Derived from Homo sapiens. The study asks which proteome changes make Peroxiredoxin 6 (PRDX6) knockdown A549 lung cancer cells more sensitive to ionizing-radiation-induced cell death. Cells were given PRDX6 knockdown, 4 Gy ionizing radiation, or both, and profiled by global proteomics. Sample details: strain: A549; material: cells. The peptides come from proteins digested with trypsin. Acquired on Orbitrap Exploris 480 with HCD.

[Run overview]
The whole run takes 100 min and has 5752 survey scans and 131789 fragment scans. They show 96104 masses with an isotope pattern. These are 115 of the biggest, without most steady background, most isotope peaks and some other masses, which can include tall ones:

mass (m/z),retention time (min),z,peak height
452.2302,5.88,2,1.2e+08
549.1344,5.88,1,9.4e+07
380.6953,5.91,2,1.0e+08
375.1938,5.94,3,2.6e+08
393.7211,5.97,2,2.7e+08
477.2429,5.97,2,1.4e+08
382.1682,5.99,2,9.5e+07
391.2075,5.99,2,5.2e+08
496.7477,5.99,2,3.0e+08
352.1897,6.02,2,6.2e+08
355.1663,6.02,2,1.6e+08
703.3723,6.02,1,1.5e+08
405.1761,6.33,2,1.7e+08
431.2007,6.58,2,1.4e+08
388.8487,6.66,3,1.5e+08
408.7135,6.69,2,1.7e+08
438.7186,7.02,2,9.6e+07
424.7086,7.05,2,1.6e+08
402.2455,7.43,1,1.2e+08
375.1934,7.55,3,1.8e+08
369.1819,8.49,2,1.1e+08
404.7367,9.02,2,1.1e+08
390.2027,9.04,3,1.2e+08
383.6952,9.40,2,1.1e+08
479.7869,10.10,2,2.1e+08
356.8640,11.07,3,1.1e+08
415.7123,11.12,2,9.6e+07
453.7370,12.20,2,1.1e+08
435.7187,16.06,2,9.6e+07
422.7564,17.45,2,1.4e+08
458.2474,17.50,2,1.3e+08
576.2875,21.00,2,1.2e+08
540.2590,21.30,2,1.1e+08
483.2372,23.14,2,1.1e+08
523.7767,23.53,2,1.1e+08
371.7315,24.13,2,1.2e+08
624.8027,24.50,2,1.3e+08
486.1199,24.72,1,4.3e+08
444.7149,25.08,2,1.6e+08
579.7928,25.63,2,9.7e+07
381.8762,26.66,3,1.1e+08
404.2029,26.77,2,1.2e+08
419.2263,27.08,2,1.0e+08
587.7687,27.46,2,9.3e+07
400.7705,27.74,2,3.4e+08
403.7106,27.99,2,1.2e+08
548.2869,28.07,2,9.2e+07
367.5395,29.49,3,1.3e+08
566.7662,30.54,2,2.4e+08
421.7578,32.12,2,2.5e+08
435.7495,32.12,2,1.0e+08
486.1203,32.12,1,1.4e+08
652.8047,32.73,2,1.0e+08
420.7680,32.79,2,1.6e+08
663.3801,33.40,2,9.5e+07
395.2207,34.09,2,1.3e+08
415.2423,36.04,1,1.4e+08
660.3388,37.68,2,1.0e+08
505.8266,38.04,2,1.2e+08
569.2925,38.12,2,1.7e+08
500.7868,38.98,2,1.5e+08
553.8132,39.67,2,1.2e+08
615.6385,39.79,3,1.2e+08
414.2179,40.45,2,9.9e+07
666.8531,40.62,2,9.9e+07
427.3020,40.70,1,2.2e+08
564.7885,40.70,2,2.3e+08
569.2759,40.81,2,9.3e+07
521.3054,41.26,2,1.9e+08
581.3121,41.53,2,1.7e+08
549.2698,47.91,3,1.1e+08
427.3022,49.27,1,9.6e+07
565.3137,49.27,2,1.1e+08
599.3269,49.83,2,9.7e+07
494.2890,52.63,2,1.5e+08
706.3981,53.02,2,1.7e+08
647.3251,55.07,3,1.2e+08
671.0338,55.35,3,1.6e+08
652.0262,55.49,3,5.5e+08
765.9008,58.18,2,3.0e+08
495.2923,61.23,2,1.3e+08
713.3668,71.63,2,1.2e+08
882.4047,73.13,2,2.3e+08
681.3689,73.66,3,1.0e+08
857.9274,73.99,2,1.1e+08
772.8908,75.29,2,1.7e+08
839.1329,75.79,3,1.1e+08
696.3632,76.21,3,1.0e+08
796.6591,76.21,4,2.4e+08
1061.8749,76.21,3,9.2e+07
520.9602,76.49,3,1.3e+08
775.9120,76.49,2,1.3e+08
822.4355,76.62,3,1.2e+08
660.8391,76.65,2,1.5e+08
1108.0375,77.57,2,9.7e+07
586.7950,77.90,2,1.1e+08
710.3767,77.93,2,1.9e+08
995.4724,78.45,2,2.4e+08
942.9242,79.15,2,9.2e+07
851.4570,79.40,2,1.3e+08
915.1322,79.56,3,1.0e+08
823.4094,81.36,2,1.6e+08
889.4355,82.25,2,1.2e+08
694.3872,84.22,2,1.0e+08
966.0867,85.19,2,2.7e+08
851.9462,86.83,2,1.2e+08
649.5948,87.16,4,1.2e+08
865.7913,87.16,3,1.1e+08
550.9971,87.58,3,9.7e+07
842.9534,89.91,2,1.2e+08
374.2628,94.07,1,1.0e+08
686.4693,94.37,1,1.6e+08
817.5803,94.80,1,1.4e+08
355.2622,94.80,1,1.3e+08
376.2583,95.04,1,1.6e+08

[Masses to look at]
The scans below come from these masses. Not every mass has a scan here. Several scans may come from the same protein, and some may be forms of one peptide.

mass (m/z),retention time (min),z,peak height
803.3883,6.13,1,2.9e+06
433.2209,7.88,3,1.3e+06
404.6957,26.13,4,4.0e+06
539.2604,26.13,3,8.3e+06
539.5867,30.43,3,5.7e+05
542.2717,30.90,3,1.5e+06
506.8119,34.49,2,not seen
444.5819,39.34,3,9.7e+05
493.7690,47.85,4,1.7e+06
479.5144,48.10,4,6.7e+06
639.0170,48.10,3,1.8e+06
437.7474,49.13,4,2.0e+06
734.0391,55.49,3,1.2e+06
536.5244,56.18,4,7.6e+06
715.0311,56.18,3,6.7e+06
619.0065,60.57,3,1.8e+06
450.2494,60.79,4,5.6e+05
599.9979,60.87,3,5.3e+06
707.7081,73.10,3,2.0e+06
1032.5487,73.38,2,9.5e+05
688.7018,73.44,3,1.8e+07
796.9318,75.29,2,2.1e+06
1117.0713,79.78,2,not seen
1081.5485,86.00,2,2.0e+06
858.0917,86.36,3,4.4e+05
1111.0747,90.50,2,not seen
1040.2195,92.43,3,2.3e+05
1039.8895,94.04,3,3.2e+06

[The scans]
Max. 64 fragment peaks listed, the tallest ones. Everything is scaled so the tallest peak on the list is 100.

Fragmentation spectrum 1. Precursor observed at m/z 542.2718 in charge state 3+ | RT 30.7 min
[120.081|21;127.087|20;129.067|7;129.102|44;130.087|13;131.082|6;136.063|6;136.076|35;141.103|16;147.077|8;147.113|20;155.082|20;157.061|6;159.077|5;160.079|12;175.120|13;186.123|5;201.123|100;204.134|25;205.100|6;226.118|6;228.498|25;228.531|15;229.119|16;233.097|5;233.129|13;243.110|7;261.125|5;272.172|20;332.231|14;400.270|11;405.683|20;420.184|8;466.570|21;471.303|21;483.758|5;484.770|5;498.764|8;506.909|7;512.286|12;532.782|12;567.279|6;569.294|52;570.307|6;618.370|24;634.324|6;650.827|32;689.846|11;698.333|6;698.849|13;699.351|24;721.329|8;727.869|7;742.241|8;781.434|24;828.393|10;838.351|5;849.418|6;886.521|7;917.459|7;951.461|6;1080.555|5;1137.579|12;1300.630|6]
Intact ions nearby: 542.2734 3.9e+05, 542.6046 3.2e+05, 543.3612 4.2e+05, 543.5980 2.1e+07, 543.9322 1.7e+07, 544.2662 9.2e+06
First choice: DLEEDHAC[+57.0215]IPIK[+57.0215]K
Confidence: 0.75
From: Elongation factor 2 (EEF2, P13639), if the peptide is right
Interpreted peaks: 129.102 is y1-H2O; 130.087 is y1-NH3; 147.113 is y1; 201.123 is a2; 229.119 is b2; 332.231 is y2; 512.286 is y8^2; 634.324 is y10^2; 689.846 is y11-H2O^2; 698.849 is y11^2; 886.521 is y7

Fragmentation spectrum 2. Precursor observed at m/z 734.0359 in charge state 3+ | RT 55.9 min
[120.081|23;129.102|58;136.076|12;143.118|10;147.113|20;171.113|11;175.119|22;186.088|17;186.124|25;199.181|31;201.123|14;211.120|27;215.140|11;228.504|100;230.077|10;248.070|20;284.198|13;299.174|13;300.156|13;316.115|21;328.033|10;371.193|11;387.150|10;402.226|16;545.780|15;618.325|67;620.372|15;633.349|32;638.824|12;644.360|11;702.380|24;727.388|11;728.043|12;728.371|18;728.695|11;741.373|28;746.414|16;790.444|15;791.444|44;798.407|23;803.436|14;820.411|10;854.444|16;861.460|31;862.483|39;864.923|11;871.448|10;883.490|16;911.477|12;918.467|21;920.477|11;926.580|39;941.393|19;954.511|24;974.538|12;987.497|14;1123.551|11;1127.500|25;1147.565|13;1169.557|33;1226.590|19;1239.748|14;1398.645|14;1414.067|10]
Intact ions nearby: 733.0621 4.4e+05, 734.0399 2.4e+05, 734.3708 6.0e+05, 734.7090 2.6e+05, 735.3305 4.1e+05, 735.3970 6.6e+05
First choice: ARPFPD[+57.0215]GLAEDIDKGEVSAR
Confidence: 0.30
From: Elongation factor 2 (EEF2, P13639), if the peptide is right
Interpreted peaks: 120.081 is immonium F; 175.119 is y1; 211.120 is b2-NH3; 316.115 is int(AED); 371.193 is b6^2; 618.325 is y6; 728.043 is precursor-H2O^3; 728.371 is precursor-NH3^3; 741.373 is b6; 746.414 is y7; 798.407 is b7; 820.411 is b15^2; 861.460 is y8; 864.923 is y16^2; 883.490 is a8; 911.477 is b8; 974.538 is y9; 1226.590 is b11

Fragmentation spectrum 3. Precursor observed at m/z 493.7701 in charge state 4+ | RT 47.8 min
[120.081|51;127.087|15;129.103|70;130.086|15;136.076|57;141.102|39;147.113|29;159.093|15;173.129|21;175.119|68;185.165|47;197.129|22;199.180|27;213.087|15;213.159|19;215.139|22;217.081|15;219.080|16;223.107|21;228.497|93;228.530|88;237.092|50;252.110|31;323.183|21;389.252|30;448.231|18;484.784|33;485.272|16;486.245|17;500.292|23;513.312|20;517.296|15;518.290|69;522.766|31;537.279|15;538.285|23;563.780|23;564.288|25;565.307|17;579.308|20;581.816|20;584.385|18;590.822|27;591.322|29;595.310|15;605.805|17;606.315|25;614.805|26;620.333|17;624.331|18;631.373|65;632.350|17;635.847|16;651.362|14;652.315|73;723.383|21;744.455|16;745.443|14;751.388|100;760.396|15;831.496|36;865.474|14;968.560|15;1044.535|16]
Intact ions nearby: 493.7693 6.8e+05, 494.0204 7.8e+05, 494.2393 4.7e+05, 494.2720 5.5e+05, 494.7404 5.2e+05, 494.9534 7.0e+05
First choice: KH[+57.0215]LEINPDHSIIETLR
Confidence: 0.65
From: Heat shock protein HSP 90-alpha (HSP90AA1, P07900), if the peptide is right
Interpreted peaks: 175.119 is y1; 323.183 is b2; 389.252 is y3; 484.784 is y8^2; 500.292 is y4-H2O; 518.290 is y4; 565.307 is b4; 581.816 is y10-H2O^2; 590.822 is y10^2; 591.322 is y10^2 isotope; 605.805 is b10-H2O^2; 614.805 is b10^2; 631.373 is y5; 744.455 is y6; 760.396 is y13-NH3^2; 831.496 is y7; 968.560 is y8

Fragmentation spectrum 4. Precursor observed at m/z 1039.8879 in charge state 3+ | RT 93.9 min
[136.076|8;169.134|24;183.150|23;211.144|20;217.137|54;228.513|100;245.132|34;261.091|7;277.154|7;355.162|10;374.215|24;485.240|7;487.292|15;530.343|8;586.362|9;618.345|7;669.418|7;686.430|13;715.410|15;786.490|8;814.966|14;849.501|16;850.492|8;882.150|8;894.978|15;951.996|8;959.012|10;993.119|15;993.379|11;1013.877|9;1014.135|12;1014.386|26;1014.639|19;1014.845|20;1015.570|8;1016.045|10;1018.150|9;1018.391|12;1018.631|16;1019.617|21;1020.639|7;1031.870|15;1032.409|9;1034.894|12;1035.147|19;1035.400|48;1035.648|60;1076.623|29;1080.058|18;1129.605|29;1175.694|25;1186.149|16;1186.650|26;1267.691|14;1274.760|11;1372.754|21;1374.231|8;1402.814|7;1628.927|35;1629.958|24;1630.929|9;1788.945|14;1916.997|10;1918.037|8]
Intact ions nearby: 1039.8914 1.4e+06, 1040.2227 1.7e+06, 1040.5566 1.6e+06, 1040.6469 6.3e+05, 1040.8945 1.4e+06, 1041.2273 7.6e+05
First choice: LMEPIYLVEIQC[+57.0215]PEQVVGGIYGVLNRK
Confidence: 0.99
From: Elongation factor 2 (EEF2, P13639)
Interpreted peaks: 136.076 is immonium Y; 217.137 is a2; 245.132 is b2; 355.162 is int(PEQ); 487.292 is int(PIYL); 530.343 is y4; 586.362 is int(PIYLV); 686.430 is y6; 715.410 is int(PIYLVE); 814.966 is y15^2; 849.501 is y7; 894.978 is y16^2; 959.012 is y17^2; 1019.617 is y9; 1076.623 is y10; 1080.058 is y19^2; 1129.605 is y20^2; 1175.694 is y11; 1186.149 is y21^2; 1186.650 is y21^2 isotope; 1267.691 is y22^2; 1274.760 is y12; 1372.754 is y24^2; 1402.814 is y13; 1628.927 is y15; 1788.945 is y16; 1916.997 is y17

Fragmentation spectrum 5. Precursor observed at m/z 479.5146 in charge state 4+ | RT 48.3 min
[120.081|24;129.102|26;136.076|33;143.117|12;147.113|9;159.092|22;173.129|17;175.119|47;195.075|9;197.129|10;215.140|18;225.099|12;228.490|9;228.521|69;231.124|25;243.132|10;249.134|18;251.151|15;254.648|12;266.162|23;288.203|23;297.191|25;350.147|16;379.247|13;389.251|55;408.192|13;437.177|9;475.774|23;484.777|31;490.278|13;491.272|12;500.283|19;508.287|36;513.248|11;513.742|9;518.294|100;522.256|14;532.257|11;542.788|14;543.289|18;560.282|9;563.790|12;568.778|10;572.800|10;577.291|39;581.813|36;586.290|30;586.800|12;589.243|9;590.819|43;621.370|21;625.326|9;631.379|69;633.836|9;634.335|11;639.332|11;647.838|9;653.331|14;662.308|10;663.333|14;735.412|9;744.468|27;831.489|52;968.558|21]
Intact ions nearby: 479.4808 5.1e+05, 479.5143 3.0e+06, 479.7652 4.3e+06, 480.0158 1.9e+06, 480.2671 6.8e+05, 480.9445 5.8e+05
First choice: KHLEINPDHSIIETLR
Confidence: 0.99
From: Heat shock protein HSP 90-alpha (HSP90AA1, P07900)
Interpreted peaks: 175.119 is y1; 197.129 is int(TL-H2O); 215.140 is int(TL); 225.099 is int(HS); 243.132 is int(LE); 249.134 is b2-NH3; 251.151 is int(HL); 254.648 is b4^2; 266.162 is b2; 288.203 is y2; 350.147 is int(PDH); 379.247 is b3; 389.251 is y3; 437.177 is int(PDHS); 475.774 is y8-H2O^2; 484.777 is y8^2; 490.278 is b4-H2O; 500.283 is y4-H2O; 508.287 is b4; 518.294 is y4; 542.788 is b9^2; 543.289 is b14^3; 577.291 is b10-H2O^2; 581.813 is y10-H2O^2; 586.290 is b10^2; 590.819 is y10^2; 621.370 is b5; 631.379 is y5; 633.836 is b11-H2O^2; 634.335 is b11-NH3^2; 639.332 is y11-NH3^2; 647.838 is y11^2; 735.412 is b6; 744.468 is y6; 831.489 is y7; 968.558 is y8

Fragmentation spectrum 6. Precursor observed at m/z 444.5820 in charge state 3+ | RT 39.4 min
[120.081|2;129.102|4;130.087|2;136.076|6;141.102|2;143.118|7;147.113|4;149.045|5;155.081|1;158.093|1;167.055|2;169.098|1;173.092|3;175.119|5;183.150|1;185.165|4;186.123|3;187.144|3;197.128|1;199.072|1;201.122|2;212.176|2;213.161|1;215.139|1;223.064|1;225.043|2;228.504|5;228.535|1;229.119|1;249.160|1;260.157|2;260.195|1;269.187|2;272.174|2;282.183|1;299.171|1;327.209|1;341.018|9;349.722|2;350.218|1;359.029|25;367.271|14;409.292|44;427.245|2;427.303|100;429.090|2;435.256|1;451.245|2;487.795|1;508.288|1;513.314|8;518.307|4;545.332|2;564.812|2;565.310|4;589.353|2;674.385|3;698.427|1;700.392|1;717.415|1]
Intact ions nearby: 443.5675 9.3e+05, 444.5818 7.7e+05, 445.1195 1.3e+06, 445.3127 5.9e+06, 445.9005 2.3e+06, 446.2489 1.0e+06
First choice: EDLYLK[+57.0215]PIQR
Confidence: 0.40
From: Elongation factor 2 (EEF2, P13639), if the peptide is right
Interpreted peaks: 136.076 is immonium Y; 158.093 is y1-NH3; 175.119 is y1; 349.722 is y5^2; 487.795 is y7^2; 513.314 is y4; 698.427 is y5

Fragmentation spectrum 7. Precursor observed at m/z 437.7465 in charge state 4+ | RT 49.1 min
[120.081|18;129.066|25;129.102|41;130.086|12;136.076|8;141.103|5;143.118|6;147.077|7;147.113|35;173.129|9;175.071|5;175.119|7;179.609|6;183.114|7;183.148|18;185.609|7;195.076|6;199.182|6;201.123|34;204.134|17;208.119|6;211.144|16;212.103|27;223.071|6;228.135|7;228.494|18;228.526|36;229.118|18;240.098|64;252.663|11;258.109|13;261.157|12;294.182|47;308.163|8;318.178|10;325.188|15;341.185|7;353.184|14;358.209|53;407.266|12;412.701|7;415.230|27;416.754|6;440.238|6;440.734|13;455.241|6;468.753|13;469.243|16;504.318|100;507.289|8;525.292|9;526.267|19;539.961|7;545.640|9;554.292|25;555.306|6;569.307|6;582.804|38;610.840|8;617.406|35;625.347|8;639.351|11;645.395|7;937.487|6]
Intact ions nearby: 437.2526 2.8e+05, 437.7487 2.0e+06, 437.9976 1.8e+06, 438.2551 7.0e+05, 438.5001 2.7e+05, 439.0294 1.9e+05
First choice: LDSGK[+57.0215]ELHINLIPNK
Confidence: 0.30
Not ruled out: LDSGKELH[+57.0215]INLIPNK (0.20); LDSGKE[+57.0215]LHINLIPNK (0.10); [+57.0215]-LDSGKELHINLIPNK (0.10)
The doubt is over which residue is modified.
From: Heat shock protein HSP 90-alpha (HSP90AA1, P07900) (or a close relative), if the peptide is right
Interpreted peaks, assuming the first: 129.102 is y1-H2O; 130.086 is y1-NH3; 147.113 is y1; 179.609 is y3^2; 201.123 is a2; 229.118 is b2; 261.157 is y2; 325.188 is int(IPN); 341.185 is y3-NH3; 358.209 is y3; 469.243 is b8^2; 507.289 is y13^3; 545.640 is y14^3; 582.804 is b10^2; 639.351 is b11^2; 937.487 is b8

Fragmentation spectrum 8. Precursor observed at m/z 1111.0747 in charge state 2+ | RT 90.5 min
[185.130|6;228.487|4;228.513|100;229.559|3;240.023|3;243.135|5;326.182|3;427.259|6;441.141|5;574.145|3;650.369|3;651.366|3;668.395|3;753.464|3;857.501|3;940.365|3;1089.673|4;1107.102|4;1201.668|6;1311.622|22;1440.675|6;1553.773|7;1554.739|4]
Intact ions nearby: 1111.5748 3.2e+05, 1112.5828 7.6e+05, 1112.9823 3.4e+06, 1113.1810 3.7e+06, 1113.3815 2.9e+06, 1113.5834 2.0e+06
First choice: ALLELQLEPEELYQ[+0.9840]TFQR
Confidence: 0.40
Not ruled out: ALLELQLEPEELYQTFQ[+0.9840]R (0.40)
The doubt is over which residue is modified.
From: Elongation factor 2 (EEF2, P13639)
Interpreted peaks, assuming the first: 185.130 is b2; 427.259 is b4; 651.366 is b6-NH3; 668.395 is b6; 1311.622 is y10; 1440.675 is y11; 1553.773 is y12

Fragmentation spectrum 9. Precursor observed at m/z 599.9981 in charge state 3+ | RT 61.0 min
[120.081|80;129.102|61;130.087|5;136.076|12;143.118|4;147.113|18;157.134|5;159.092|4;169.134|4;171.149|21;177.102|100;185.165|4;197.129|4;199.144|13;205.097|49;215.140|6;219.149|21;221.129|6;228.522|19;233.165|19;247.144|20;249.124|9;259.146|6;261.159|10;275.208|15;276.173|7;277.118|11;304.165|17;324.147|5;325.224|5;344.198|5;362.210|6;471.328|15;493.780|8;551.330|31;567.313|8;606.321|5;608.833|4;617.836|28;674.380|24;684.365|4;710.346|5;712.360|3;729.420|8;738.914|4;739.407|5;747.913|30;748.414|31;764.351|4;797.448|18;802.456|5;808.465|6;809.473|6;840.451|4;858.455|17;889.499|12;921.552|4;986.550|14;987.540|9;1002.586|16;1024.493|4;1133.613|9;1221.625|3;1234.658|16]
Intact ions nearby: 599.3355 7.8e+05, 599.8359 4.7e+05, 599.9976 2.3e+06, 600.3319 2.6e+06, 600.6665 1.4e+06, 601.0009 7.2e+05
First choice: GFVFITFKEEEPVKK
Confidence: 0.99
From: Isoform 3 of Heterogeneous nuclear ribonucleoprotein A/B (HNRNPAB, Q99729-3) (or a close relative)
Interpreted peaks: 120.081 is immonium F; 129.102 is y1-H2O; 130.087 is y1-NH3; 147.113 is y1; 169.134 is int(PV-CO); 177.102 is a2; 197.129 is int(PV); 205.097 is b2; 215.140 is int(IT); 219.149 is int(FV-CO); 221.129 is int(TF-CO); 233.165 is int(FI-CO); 247.144 is int(FV); 249.124 is int(TF); 261.159 is int(FI); 275.208 is y2; 276.173 is a3; 304.165 is b3; 325.224 is int(PVK); 344.198 is int(FIT-H2O); 362.210 is int(FIT); 471.328 is y4; 493.780 is y8^2; 567.313 is y9^2; 608.833 is y10-H2O^2; 617.836 is y10^2; 674.380 is y11^2; 729.420 is y6; 738.914 is y12-H2O^2; 739.407 is y12-NH3^2; 747.913 is y12^2; 748.414 is y12^2 isotope; 797.448 is y13^2; 840.451 is y7-H2O; 858.455 is y7; 986.550 is y8; 1133.613 is y9; 1234.658 is y10

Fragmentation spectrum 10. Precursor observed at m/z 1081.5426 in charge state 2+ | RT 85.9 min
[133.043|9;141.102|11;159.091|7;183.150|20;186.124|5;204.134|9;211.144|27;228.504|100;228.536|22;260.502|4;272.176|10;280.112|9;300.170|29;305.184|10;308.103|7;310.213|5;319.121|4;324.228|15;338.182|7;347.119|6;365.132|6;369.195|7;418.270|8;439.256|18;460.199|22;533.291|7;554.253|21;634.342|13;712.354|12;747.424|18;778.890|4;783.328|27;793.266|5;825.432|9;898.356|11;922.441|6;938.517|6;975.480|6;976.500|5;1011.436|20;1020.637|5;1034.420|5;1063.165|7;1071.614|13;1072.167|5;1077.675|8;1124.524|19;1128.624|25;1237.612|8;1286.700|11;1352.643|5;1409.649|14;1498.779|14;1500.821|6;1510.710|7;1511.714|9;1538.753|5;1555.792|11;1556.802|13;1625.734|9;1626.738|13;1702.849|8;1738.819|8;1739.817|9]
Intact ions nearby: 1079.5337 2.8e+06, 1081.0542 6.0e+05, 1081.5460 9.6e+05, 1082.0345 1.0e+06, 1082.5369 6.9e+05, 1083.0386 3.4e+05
First choice: unassigned

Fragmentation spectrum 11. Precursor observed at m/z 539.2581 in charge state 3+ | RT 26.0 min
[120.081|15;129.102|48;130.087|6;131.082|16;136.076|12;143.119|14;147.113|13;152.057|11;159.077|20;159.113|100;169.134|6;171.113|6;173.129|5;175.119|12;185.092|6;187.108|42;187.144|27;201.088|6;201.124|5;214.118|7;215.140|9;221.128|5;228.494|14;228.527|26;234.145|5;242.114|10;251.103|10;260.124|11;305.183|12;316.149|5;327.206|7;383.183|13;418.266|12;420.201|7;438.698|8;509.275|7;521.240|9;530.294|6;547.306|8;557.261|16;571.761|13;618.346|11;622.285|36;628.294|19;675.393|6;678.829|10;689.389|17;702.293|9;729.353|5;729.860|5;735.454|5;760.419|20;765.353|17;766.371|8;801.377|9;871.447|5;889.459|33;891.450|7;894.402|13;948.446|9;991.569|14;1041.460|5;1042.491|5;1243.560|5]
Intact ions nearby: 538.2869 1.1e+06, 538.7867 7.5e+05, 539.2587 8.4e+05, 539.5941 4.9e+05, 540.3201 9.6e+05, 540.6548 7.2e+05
First choice: TGTITTFEHAHNMR
Confidence: 0.99
From: Elongation factor 2 (EEF2, P13639)
Interpreted peaks: 120.081 is immonium F; 131.082 is a2; 159.077 is b2; 175.119 is y1; 242.114 is b3-H2O; 260.124 is b3; 383.183 is y6^2; 420.201 is y3; 438.698 is y7-H2O^2; 521.240 is y8^2; 557.261 is y4; 571.761 is y9^2; 622.285 is y10^2; 628.294 is y5; 678.829 is y11^2; 729.353 is y12^2; 729.860 is y12^2 isotope; 765.353 is y6; 894.402 is y7; 1041.460 is y8; 1243.560 is y10
Another precursor seems to contribute: SVEAAAELSAK [z=2] - 147.113 is y1; 187.108 is b2; 305.183 is y3; 316.149 is b3; 418.266 is y4; 547.306 is y5; 618.346 is y6; 760.419 is y8; 889.459 is y9

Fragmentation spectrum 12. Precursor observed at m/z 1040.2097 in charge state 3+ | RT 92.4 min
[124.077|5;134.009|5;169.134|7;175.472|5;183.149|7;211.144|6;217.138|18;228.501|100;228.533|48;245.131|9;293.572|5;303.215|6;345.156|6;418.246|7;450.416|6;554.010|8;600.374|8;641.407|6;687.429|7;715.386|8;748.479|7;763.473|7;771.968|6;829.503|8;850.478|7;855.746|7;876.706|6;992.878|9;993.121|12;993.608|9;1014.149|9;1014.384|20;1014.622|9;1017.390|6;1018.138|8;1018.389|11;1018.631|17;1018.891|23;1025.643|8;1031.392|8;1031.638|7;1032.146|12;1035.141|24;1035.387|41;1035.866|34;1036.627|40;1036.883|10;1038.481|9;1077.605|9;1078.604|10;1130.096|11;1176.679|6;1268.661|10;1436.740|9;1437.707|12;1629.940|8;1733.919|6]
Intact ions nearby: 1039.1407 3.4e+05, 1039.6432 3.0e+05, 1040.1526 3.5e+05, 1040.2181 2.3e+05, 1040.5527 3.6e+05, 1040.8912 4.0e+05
Against scan 4, the neutral mass is about 0.97 Da heavier. Recurring here: that scan's b2. Moved by the same mass, divided by the ion's charge: that scan's y7 to 850.478, y10 to 1077.605, y11 to 1176.679, y20^2 to 1130.096.
First choice: LMEPIYLVEIQC[+57.0215]PEQVVGGIYGVLN[+0.9840]RK
Confidence: 0.85
From: Elongation factor 2 (EEF2, P13639)
Interpreted peaks: 217.138 is a2; 245.131 is b2; 303.215 is y2; 418.246 is y3; 850.478 is y7; 1077.605 is y10; 1078.604 is y10 isotope; 1130.096 is y20^2; 1176.679 is y11

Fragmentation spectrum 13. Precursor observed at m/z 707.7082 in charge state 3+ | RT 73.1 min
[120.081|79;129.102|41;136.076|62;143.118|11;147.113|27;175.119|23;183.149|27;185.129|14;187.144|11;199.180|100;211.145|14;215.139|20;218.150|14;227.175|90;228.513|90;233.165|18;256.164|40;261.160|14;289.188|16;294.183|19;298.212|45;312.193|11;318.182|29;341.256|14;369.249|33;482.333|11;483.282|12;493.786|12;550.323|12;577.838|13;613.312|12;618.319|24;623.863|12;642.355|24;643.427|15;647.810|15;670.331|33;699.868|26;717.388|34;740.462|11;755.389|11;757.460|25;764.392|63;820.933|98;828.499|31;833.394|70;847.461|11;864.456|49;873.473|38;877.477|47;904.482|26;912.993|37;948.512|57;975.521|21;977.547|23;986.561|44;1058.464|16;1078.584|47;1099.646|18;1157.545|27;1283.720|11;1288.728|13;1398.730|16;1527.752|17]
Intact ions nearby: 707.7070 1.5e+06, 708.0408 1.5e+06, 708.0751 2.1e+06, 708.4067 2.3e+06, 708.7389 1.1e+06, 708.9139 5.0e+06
First choice: HSQFIGYPITLFVEK[+57.0215]ER
Confidence: 0.45
Not ruled out: HSQFIGYPITLFVEKE[+57.0215]R (0.15); HSQFIGYPITLFVE[+57.0215]KER (0.15)
The doubt is over which residue is modified.
From: Heat shock protein HSP 90-alpha (HSP90AA1, P07900), if the peptide is right
Interpreted peaks, assuming the first: 120.081 is immonium F; 136.076 is immonium Y; 175.119 is y1; 294.183 is int(PIT-H2O); 312.193 is int(PIT); 318.182 is int(FIG); 613.312 is b5; 618.319 is y4; 670.331 is b6; 717.388 is y5; 833.394 is b7; 864.456 is y6; 977.547 is y7; 1078.584 is y8; 1288.728 is y10

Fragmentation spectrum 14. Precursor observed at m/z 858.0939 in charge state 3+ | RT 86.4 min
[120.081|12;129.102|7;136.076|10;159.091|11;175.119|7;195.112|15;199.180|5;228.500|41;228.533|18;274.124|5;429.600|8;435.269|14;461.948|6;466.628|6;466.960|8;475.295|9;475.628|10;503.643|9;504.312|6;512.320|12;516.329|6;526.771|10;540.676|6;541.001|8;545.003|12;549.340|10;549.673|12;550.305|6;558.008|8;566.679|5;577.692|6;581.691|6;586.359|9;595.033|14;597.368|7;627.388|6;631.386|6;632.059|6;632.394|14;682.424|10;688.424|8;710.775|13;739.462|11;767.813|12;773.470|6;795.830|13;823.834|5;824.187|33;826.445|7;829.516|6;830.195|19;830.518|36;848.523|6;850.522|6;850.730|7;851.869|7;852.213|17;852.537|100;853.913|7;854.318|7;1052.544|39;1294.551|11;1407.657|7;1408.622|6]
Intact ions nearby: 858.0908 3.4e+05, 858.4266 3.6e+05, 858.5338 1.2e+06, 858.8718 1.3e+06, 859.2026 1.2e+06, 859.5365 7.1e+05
First choice: RVFIMDNC[+57.0215]EELIPEYLN[+0.9840]FIR
Confidence: 0.90
From: Heat shock protein HSP 90-alpha (HSP90AA1, P07900)
Interpreted peaks: 120.081 is b2-NH3^2; 136.076 is immonium Y; 175.119 is y1; 435.269 is y3; 516.329 is b4; 526.771 is y8^2; 550.305 is y4; 826.445 is y6; 1052.544 is y8; 1294.551 is b10; 1407.657 is b11

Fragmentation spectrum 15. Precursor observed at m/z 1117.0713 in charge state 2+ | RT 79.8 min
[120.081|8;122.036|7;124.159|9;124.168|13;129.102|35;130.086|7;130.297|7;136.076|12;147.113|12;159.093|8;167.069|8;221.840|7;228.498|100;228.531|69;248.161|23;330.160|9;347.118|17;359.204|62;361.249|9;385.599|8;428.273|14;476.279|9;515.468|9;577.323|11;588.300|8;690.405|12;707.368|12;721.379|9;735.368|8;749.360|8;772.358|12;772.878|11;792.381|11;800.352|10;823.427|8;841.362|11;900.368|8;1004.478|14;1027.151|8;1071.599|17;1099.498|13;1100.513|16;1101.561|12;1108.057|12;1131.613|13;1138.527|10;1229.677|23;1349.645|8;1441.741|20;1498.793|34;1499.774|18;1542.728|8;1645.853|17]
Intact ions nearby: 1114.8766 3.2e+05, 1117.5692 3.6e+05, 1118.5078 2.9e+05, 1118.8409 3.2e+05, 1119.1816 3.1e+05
First choice: KIWC[+57.0215]FGPDGTGPNILTDITK
Confidence: 0.99
From: Elongation factor 2 (EEF2, P13639)
Interpreted peaks: 120.081 is immonium F; 129.102 is y1-H2O; 130.086 is y1-NH3; 147.113 is y1; 159.093 is immonium W; 248.161 is y2; 361.249 is y3; 428.273 is b3; 476.279 is y4; 577.323 is y5; 588.300 is b4; 690.405 is y6; 707.368 is a5; 721.379 is y14^2; 735.368 is b5; 772.358 is b14^2; 792.381 is b6; 823.427 is y16^2; 1004.478 is b8; 1071.599 is y10; 1108.057 is precursor-H2O^2; 1229.677 is y12; 1441.741 is y14; 1498.793 is y15; 1645.853 is y16

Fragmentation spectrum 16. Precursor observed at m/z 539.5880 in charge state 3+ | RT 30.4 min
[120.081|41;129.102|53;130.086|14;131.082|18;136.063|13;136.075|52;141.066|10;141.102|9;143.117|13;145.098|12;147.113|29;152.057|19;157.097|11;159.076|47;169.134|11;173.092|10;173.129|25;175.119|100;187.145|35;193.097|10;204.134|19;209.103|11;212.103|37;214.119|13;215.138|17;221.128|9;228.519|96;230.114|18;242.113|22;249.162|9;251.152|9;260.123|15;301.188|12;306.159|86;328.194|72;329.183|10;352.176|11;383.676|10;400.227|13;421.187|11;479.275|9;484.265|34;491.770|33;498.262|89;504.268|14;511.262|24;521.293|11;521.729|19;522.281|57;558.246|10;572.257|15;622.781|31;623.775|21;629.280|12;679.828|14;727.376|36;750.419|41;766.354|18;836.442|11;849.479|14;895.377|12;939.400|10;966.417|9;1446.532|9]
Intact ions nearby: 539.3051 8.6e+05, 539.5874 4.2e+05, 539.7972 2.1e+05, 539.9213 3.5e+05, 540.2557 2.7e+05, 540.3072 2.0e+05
Compared with scan 11, this peptide measures about 0.99 Da heavier. Recurring here: scan 11's b2, b3 and y1. Moved by the same mass, divided by the ion's charge: scan 11's y3 to 421.187, y4 to 558.246, y5 to 629.280, y6 to 766.354, y6^2 to 383.676.
First choice: TGTITTFEHAHN[+0.9840]MR
Confidence: 0.99
From: Elongation factor 2 (EEF2, P13639)
Interpreted peaks: 120.081 is immonium F; 131.082 is a2; 141.066 is b2-H2O; 159.076 is b2; 175.119 is y1; 242.113 is b3-H2O; 260.123 is b3; 306.159 is y2; 383.676 is y6^2; 421.187 is y3; 521.729 is y8^2; 558.246 is y4; 572.257 is y9^2; 622.781 is y10^2; 629.280 is y5; 766.354 is y6; 895.377 is y7

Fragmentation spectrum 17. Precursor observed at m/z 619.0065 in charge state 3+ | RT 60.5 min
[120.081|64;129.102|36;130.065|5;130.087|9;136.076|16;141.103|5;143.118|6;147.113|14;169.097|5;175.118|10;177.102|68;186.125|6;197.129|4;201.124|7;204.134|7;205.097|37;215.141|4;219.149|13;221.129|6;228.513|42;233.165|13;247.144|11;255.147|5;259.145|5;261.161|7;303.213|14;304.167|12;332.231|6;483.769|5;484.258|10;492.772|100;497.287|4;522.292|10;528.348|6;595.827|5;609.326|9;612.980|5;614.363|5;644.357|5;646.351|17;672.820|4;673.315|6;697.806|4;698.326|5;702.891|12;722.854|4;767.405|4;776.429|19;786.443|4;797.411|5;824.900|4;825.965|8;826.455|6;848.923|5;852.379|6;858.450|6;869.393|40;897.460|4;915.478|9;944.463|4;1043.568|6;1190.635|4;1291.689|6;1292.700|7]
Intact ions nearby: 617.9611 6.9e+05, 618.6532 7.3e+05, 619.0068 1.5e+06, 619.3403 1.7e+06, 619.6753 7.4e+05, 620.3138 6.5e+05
Relative to scan 9, this peptide measures about 57.03 Da heavier. Recurring here: that scan's b2, b3 and y1. Shifted by that mass: scan 9's y2 to 332.231, y4 to 528.348, y6 to 786.443, y7 to 915.478, y8 to 1043.568.
First choice: GFVFITFKEEEPVK[+57.0215]K
Confidence: 0.75
From: Isoform 3 of Heterogeneous nuclear ribonucleoprotein A/B (HNRNPAB, Q99729-3) (or a close relative), if the peptide is right
Interpreted peaks: 120.081 is immonium F; 129.102 is y1-H2O; 130.087 is y1-NH3; 147.113 is y1; 177.102 is a2; 197.129 is int(PV); 205.097 is b2; 215.141 is int(IT); 219.149 is int(FV-CO); 233.165 is int(FI-CO); 247.144 is int(FV); 261.161 is int(FI); 304.167 is b3; 332.231 is y2; 522.292 is y8^2; 528.348 is y4; 595.827 is y9^2; 646.351 is y10^2; 702.891 is y11^2; 776.429 is y12^2; 786.443 is y6; 825.965 is y13^2; 897.460 is y7-H2O; 915.478 is y7; 1043.568 is y8; 1190.635 is y9; 1291.689 is y10; 1292.700 is y10 isotope

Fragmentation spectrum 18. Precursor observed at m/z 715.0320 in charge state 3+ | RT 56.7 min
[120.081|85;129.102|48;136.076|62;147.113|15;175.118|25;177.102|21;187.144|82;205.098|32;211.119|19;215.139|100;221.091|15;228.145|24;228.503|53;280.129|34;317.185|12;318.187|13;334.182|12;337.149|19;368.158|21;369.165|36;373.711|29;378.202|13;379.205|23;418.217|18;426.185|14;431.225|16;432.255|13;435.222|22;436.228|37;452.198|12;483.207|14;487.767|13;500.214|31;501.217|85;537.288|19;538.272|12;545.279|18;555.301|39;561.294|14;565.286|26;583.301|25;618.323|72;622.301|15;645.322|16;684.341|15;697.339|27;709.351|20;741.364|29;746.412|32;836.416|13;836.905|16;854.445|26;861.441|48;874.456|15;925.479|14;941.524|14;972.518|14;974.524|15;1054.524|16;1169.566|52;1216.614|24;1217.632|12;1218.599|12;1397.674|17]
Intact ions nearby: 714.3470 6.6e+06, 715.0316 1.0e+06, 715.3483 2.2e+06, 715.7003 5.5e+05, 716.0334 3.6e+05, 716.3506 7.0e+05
First choice: ARPFPDGLAEDIDKGEVSAR
Confidence: 0.99
From: Elongation factor 2 (EEF2, P13639)
Interpreted peaks: 120.081 is immonium F; 175.118 is y1; 211.119 is b2-NH3; 228.145 is b2; 373.711 is y7^2; 431.225 is y8^2; 432.255 is y4; 487.767 is y9^2; 545.279 is y10^2; 561.294 is y5; 618.323 is y6; 645.322 is y12^2; 684.341 is b6; 709.351 is precursor-NH3^3; 741.364 is b7; 746.412 is y7; 836.416 is y16^2; 854.445 is b8; 861.441 is y8; 925.479 is b9; 974.524 is y9; 1054.524 is b10; 1169.566 is b11; 1218.599 is y11; 1397.674 is b13

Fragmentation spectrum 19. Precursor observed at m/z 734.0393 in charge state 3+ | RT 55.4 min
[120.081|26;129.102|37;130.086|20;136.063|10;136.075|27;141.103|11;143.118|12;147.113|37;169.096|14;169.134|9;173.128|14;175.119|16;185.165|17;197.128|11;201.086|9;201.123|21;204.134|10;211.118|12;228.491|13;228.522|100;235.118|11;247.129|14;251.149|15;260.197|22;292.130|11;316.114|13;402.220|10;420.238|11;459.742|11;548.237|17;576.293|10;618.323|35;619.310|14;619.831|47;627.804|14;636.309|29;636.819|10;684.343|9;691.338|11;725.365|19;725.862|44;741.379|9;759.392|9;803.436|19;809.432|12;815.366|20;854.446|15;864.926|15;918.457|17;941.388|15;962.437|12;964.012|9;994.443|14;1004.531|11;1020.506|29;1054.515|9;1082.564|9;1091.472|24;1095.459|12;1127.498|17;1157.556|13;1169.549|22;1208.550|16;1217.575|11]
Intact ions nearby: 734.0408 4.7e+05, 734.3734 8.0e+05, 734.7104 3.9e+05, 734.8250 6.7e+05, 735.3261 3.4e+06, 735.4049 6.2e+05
Against scan 18, this peptide measures about 57.02 Da heavier. Shared peaks include that scan's b6, b7, b8, b10, b11, y1 and y6. Shifted by that mass, divided by the ion's charge: that scan's y7 to 803.436, y7^2 to 402.220, y8 to 918.457, y8^2 to 459.742, y16^2 to 864.926.
First choice: ARPFPDGLAEDIDK[+57.0215]GEVSAR
Confidence: 0.70
From: Elongation factor 2 (EEF2, P13639), if the peptide is right
Interpreted peaks: 120.081 is immonium F; 175.119 is y1; 211.118 is b2-NH3; 402.220 is y7^2; 459.742 is y8^2; 618.323 is y6; 684.343 is b6; 741.379 is b7; 803.436 is y7; 854.446 is b8; 864.926 is y16^2; 918.457 is y8; 1054.515 is b10; 1169.549 is b11

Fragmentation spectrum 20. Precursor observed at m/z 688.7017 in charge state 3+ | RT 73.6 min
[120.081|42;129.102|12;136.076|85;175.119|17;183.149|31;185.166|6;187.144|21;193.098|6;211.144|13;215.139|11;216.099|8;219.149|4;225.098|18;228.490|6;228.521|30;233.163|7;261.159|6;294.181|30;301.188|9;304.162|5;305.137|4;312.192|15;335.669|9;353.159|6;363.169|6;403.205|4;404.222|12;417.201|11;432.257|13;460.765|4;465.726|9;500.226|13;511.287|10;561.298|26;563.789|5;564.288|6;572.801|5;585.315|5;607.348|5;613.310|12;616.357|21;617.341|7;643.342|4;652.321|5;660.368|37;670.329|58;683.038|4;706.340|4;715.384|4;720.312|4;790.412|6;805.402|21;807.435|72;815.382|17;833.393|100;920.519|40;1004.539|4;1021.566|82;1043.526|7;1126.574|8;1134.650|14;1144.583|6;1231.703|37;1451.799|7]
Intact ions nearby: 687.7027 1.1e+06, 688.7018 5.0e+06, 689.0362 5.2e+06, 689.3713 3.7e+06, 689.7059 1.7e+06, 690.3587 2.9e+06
First choice: HSQFIGYPITLFVEKER
Confidence: 0.99
From: Heat shock protein HSP 90-alpha (HSP90AA1, P07900)
Interpreted peaks: 120.081 is immonium F; 136.076 is immonium Y; 175.119 is y1; 183.149 is int(PI-CO); 187.144 is int(IT-CO); 211.144 is int(PI); 215.139 is int(IT); 216.099 is int(SQ); 225.098 is b2; 233.163 is int(FI-CO); 261.159 is int(FI); 294.181 is int(PIT-H2O); 304.162 is y2; 312.192 is int(PIT); 335.669 is b6^2; 353.159 is b3; 363.169 is int(SQF); 404.222 is y6^2; 417.201 is b7^2; 432.257 is y3; 460.765 is y7^2; 465.726 is b8^2; 500.226 is b4; 511.287 is y8^2; 561.298 is y4; 563.789 is b10-H2O^2; 564.288 is b10-H2O^2 isotope; 585.315 is a5; 607.348 is y10-H2O^2; 613.310 is b5; 616.357 is y10^2; 643.342 is y5-NH3; 652.321 is b6-H2O; 660.368 is y5; 670.329 is b6; 790.412 is y6-NH3; 805.402 is a7; 807.435 is y6; 815.382 is b7-H2O; 833.393 is b7; 920.519 is y7; 1004.539 is y8-NH3; 1021.566 is y8; 1043.526 is b9; 1126.574 is b10-H2O; 1134.650 is y9; 1144.583 is b10; 1231.703 is y10; 1451.799 is y12

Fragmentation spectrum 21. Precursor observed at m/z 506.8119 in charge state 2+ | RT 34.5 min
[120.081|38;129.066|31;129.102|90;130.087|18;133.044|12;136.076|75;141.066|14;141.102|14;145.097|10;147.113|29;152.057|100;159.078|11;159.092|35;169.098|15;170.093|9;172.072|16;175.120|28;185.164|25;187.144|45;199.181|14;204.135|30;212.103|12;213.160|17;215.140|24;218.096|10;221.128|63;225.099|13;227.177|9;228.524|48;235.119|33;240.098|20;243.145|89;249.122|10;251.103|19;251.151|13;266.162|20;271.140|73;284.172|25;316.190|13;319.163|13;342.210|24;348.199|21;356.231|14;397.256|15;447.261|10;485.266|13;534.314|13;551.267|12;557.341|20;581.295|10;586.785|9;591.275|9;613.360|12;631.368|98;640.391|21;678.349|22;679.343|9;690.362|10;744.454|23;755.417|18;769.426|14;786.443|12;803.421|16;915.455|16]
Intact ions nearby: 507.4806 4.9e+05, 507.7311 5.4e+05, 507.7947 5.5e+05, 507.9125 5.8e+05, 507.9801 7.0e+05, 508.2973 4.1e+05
First choice: ILVAQGGLGGK
Confidence: 0.25
From: GTP-binding protein 10 (GTPBP10, A4D1E9), if the peptide is right
Interpreted peaks: 129.102 is y1-H2O; 130.087 is y1-NH3; 147.113 is y1; 199.181 is a2; 204.135 is y2; 227.177 is b2; 243.145 is y3-H2O; 356.231 is y4-H2O; 769.426 is y9-NH3; 786.443 is y9

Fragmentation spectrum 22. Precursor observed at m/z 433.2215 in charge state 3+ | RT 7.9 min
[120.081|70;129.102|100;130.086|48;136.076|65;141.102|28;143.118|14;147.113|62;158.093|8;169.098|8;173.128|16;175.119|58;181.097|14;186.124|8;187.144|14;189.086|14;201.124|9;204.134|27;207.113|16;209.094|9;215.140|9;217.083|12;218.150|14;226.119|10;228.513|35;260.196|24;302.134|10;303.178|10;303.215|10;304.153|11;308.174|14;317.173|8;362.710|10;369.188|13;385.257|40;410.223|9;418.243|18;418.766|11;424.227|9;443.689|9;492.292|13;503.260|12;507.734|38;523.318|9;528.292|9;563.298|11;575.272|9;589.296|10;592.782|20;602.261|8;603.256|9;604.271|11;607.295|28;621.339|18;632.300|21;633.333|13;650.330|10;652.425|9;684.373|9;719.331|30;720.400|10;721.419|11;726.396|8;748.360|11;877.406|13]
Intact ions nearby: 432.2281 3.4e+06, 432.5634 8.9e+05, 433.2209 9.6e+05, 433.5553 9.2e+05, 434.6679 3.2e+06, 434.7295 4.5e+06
First choice: LGIHEDSQN[+0.9840]RK
Confidence: 0.90
From: Heat shock protein HSP 90-alpha (HSP90AA1, P07900)
Interpreted peaks: 129.102 is y1-H2O; 130.086 is y1-NH3; 143.118 is a2; 147.113 is y1; 303.215 is y2; 308.174 is int(GIH); 317.173 is y5^2; 418.243 is y3; 507.734 is y8^2; 528.292 is y4-H2O; 592.782 is y10^2; 633.333 is y5; 748.360 is y6; 877.406 is y7

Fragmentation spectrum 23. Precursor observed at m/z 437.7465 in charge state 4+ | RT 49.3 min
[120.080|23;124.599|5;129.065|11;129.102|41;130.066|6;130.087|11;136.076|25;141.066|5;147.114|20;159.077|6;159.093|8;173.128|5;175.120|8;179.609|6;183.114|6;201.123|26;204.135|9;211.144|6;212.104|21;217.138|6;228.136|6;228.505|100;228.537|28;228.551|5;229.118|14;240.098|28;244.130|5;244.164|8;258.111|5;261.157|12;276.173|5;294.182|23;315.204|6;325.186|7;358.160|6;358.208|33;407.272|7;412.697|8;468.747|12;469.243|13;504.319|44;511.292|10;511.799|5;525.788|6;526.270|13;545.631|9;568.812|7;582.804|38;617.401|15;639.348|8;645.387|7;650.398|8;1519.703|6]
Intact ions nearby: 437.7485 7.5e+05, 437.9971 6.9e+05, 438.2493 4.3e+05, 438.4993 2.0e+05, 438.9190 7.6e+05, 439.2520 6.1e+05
First choice: LDSGK[+57.0215]ELHINLIPNK
Confidence: 0.30
Not ruled out: LDSGKELH[+57.0215]INLIPNK (0.20); LDSGKE[+57.0215]LHINLIPNK (0.10); [+57.0215]-LDSGKELHINLIPNK (0.05)
The doubt is over which residue is modified.
From: Heat shock protein HSP 90-alpha (HSP90AA1, P07900) (or a close relative), if the peptide is right
Interpreted peaks, assuming the first: 129.102 is y1-H2O; 130.087 is y1-NH3; 147.114 is y1; 179.609 is y3^2; 201.123 is a2; 229.118 is b2; 244.130 is y2-NH3; 261.157 is y2; 325.186 is int(IPN); 358.208 is y3; 469.243 is b8^2; 525.788 is b9^2; 545.631 is y14^3; 582.804 is b10^2; 639.348 is b11^2

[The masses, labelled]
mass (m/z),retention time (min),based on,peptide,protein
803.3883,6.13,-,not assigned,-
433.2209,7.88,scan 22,LGIHEDSQN[+0.9840]RK,HSP90AA1
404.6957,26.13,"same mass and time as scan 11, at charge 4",TGTITTFEHAHNMR,EEF2
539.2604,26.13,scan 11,TGTITTFEHAHNMR,EEF2
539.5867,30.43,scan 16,TGTITTFEHAHN[+0.9840]MR,EEF2
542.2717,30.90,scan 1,DLEEDHAC[+57.0215]IPIK[+57.0215]K (uncertain),"EEF2, if the peptide is right"
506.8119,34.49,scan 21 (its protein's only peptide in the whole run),ILVAQGGLGGK (only a guess),"GTPBP10, if the peptide is right (rests on one peptide)"
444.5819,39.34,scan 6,EDLYLK[+57.0215]PIQR (only a guess),"EEF2, if the peptide is right"
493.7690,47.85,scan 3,KH[+57.0215]LEINPDHSIIETLR (uncertain),"HSP90AA1, if the peptide is right"
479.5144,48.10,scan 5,KHLEINPDHSIIETLR,HSP90AA1
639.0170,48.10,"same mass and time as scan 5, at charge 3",KHLEINPDHSIIETLR,HSP90AA1
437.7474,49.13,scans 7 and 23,LDSGK[+57.0215]ELHINLIPNK (only a guess),"HSP90AA1 (or a close relative), if the peptide is right"
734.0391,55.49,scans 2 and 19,ARPFPDGLAEDIDK[+57.0215]GEVSAR (uncertain),"EEF2, if the peptide is right"
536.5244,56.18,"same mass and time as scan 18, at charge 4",ARPFPDGLAEDIDKGEVSAR,EEF2
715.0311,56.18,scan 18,ARPFPDGLAEDIDKGEVSAR,EEF2
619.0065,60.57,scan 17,GFVFITFKEEEPVK[+57.0215]K (uncertain),"HNRNPAB (or a close relative), if the peptide is right"
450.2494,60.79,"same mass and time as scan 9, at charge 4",GFVFITFKEEEPVKK,HNRNPAB (or a close relative)
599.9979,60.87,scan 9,GFVFITFKEEEPVKK,HNRNPAB (or a close relative)
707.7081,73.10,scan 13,HSQFIGYPITLFVEK[+57.0215]ER (only a guess),"HSP90AA1, if the peptide is right"
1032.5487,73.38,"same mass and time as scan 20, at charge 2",HSQFIGYPITLFVEKER,HSP90AA1
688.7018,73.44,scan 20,HSQFIGYPITLFVEKER,HSP90AA1
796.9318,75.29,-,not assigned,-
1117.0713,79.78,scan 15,KIWC[+57.0215]FGPDGTGPNILTDITK,EEF2
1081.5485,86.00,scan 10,not assigned,-
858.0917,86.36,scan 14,RVFIMDNC[+57.0215]EELIPEYLN[+0.9840]FIR,HSP90AA1
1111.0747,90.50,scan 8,ALLELQLEPEELYQ[+0.9840]TFQR (site uncertain),EEF2
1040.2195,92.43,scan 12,LMEPIYLVEIQC[+57.0215]PEQVVGGIYGVLN[+0.9840]RK,EEF2
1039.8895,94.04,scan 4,LMEPIYLVEIQC[+57.0215]PEQVVGGIYGVLNRK,EEF2

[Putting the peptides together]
- Scans 4, 8, 11, 12, 15, 16 and 18: 5 peptides of Elongation factor 2 (EEF2, P13639). These scans cover residues 163-180, 482-495, 606-625, 648-667 and 740-766 of its 858 residues. Scans 1, 2, 6 and 19 may belong here too.
- Scans 5, 14, 20 and 22: 4 peptides of Heat shock protein HSP 90-alpha (HSP90AA1, P07900). These scans cover residues 210-226, 367-386, 447-457 and 632-647 of its 732 residues. Scans 3, 7, 13 and 23 may belong here too.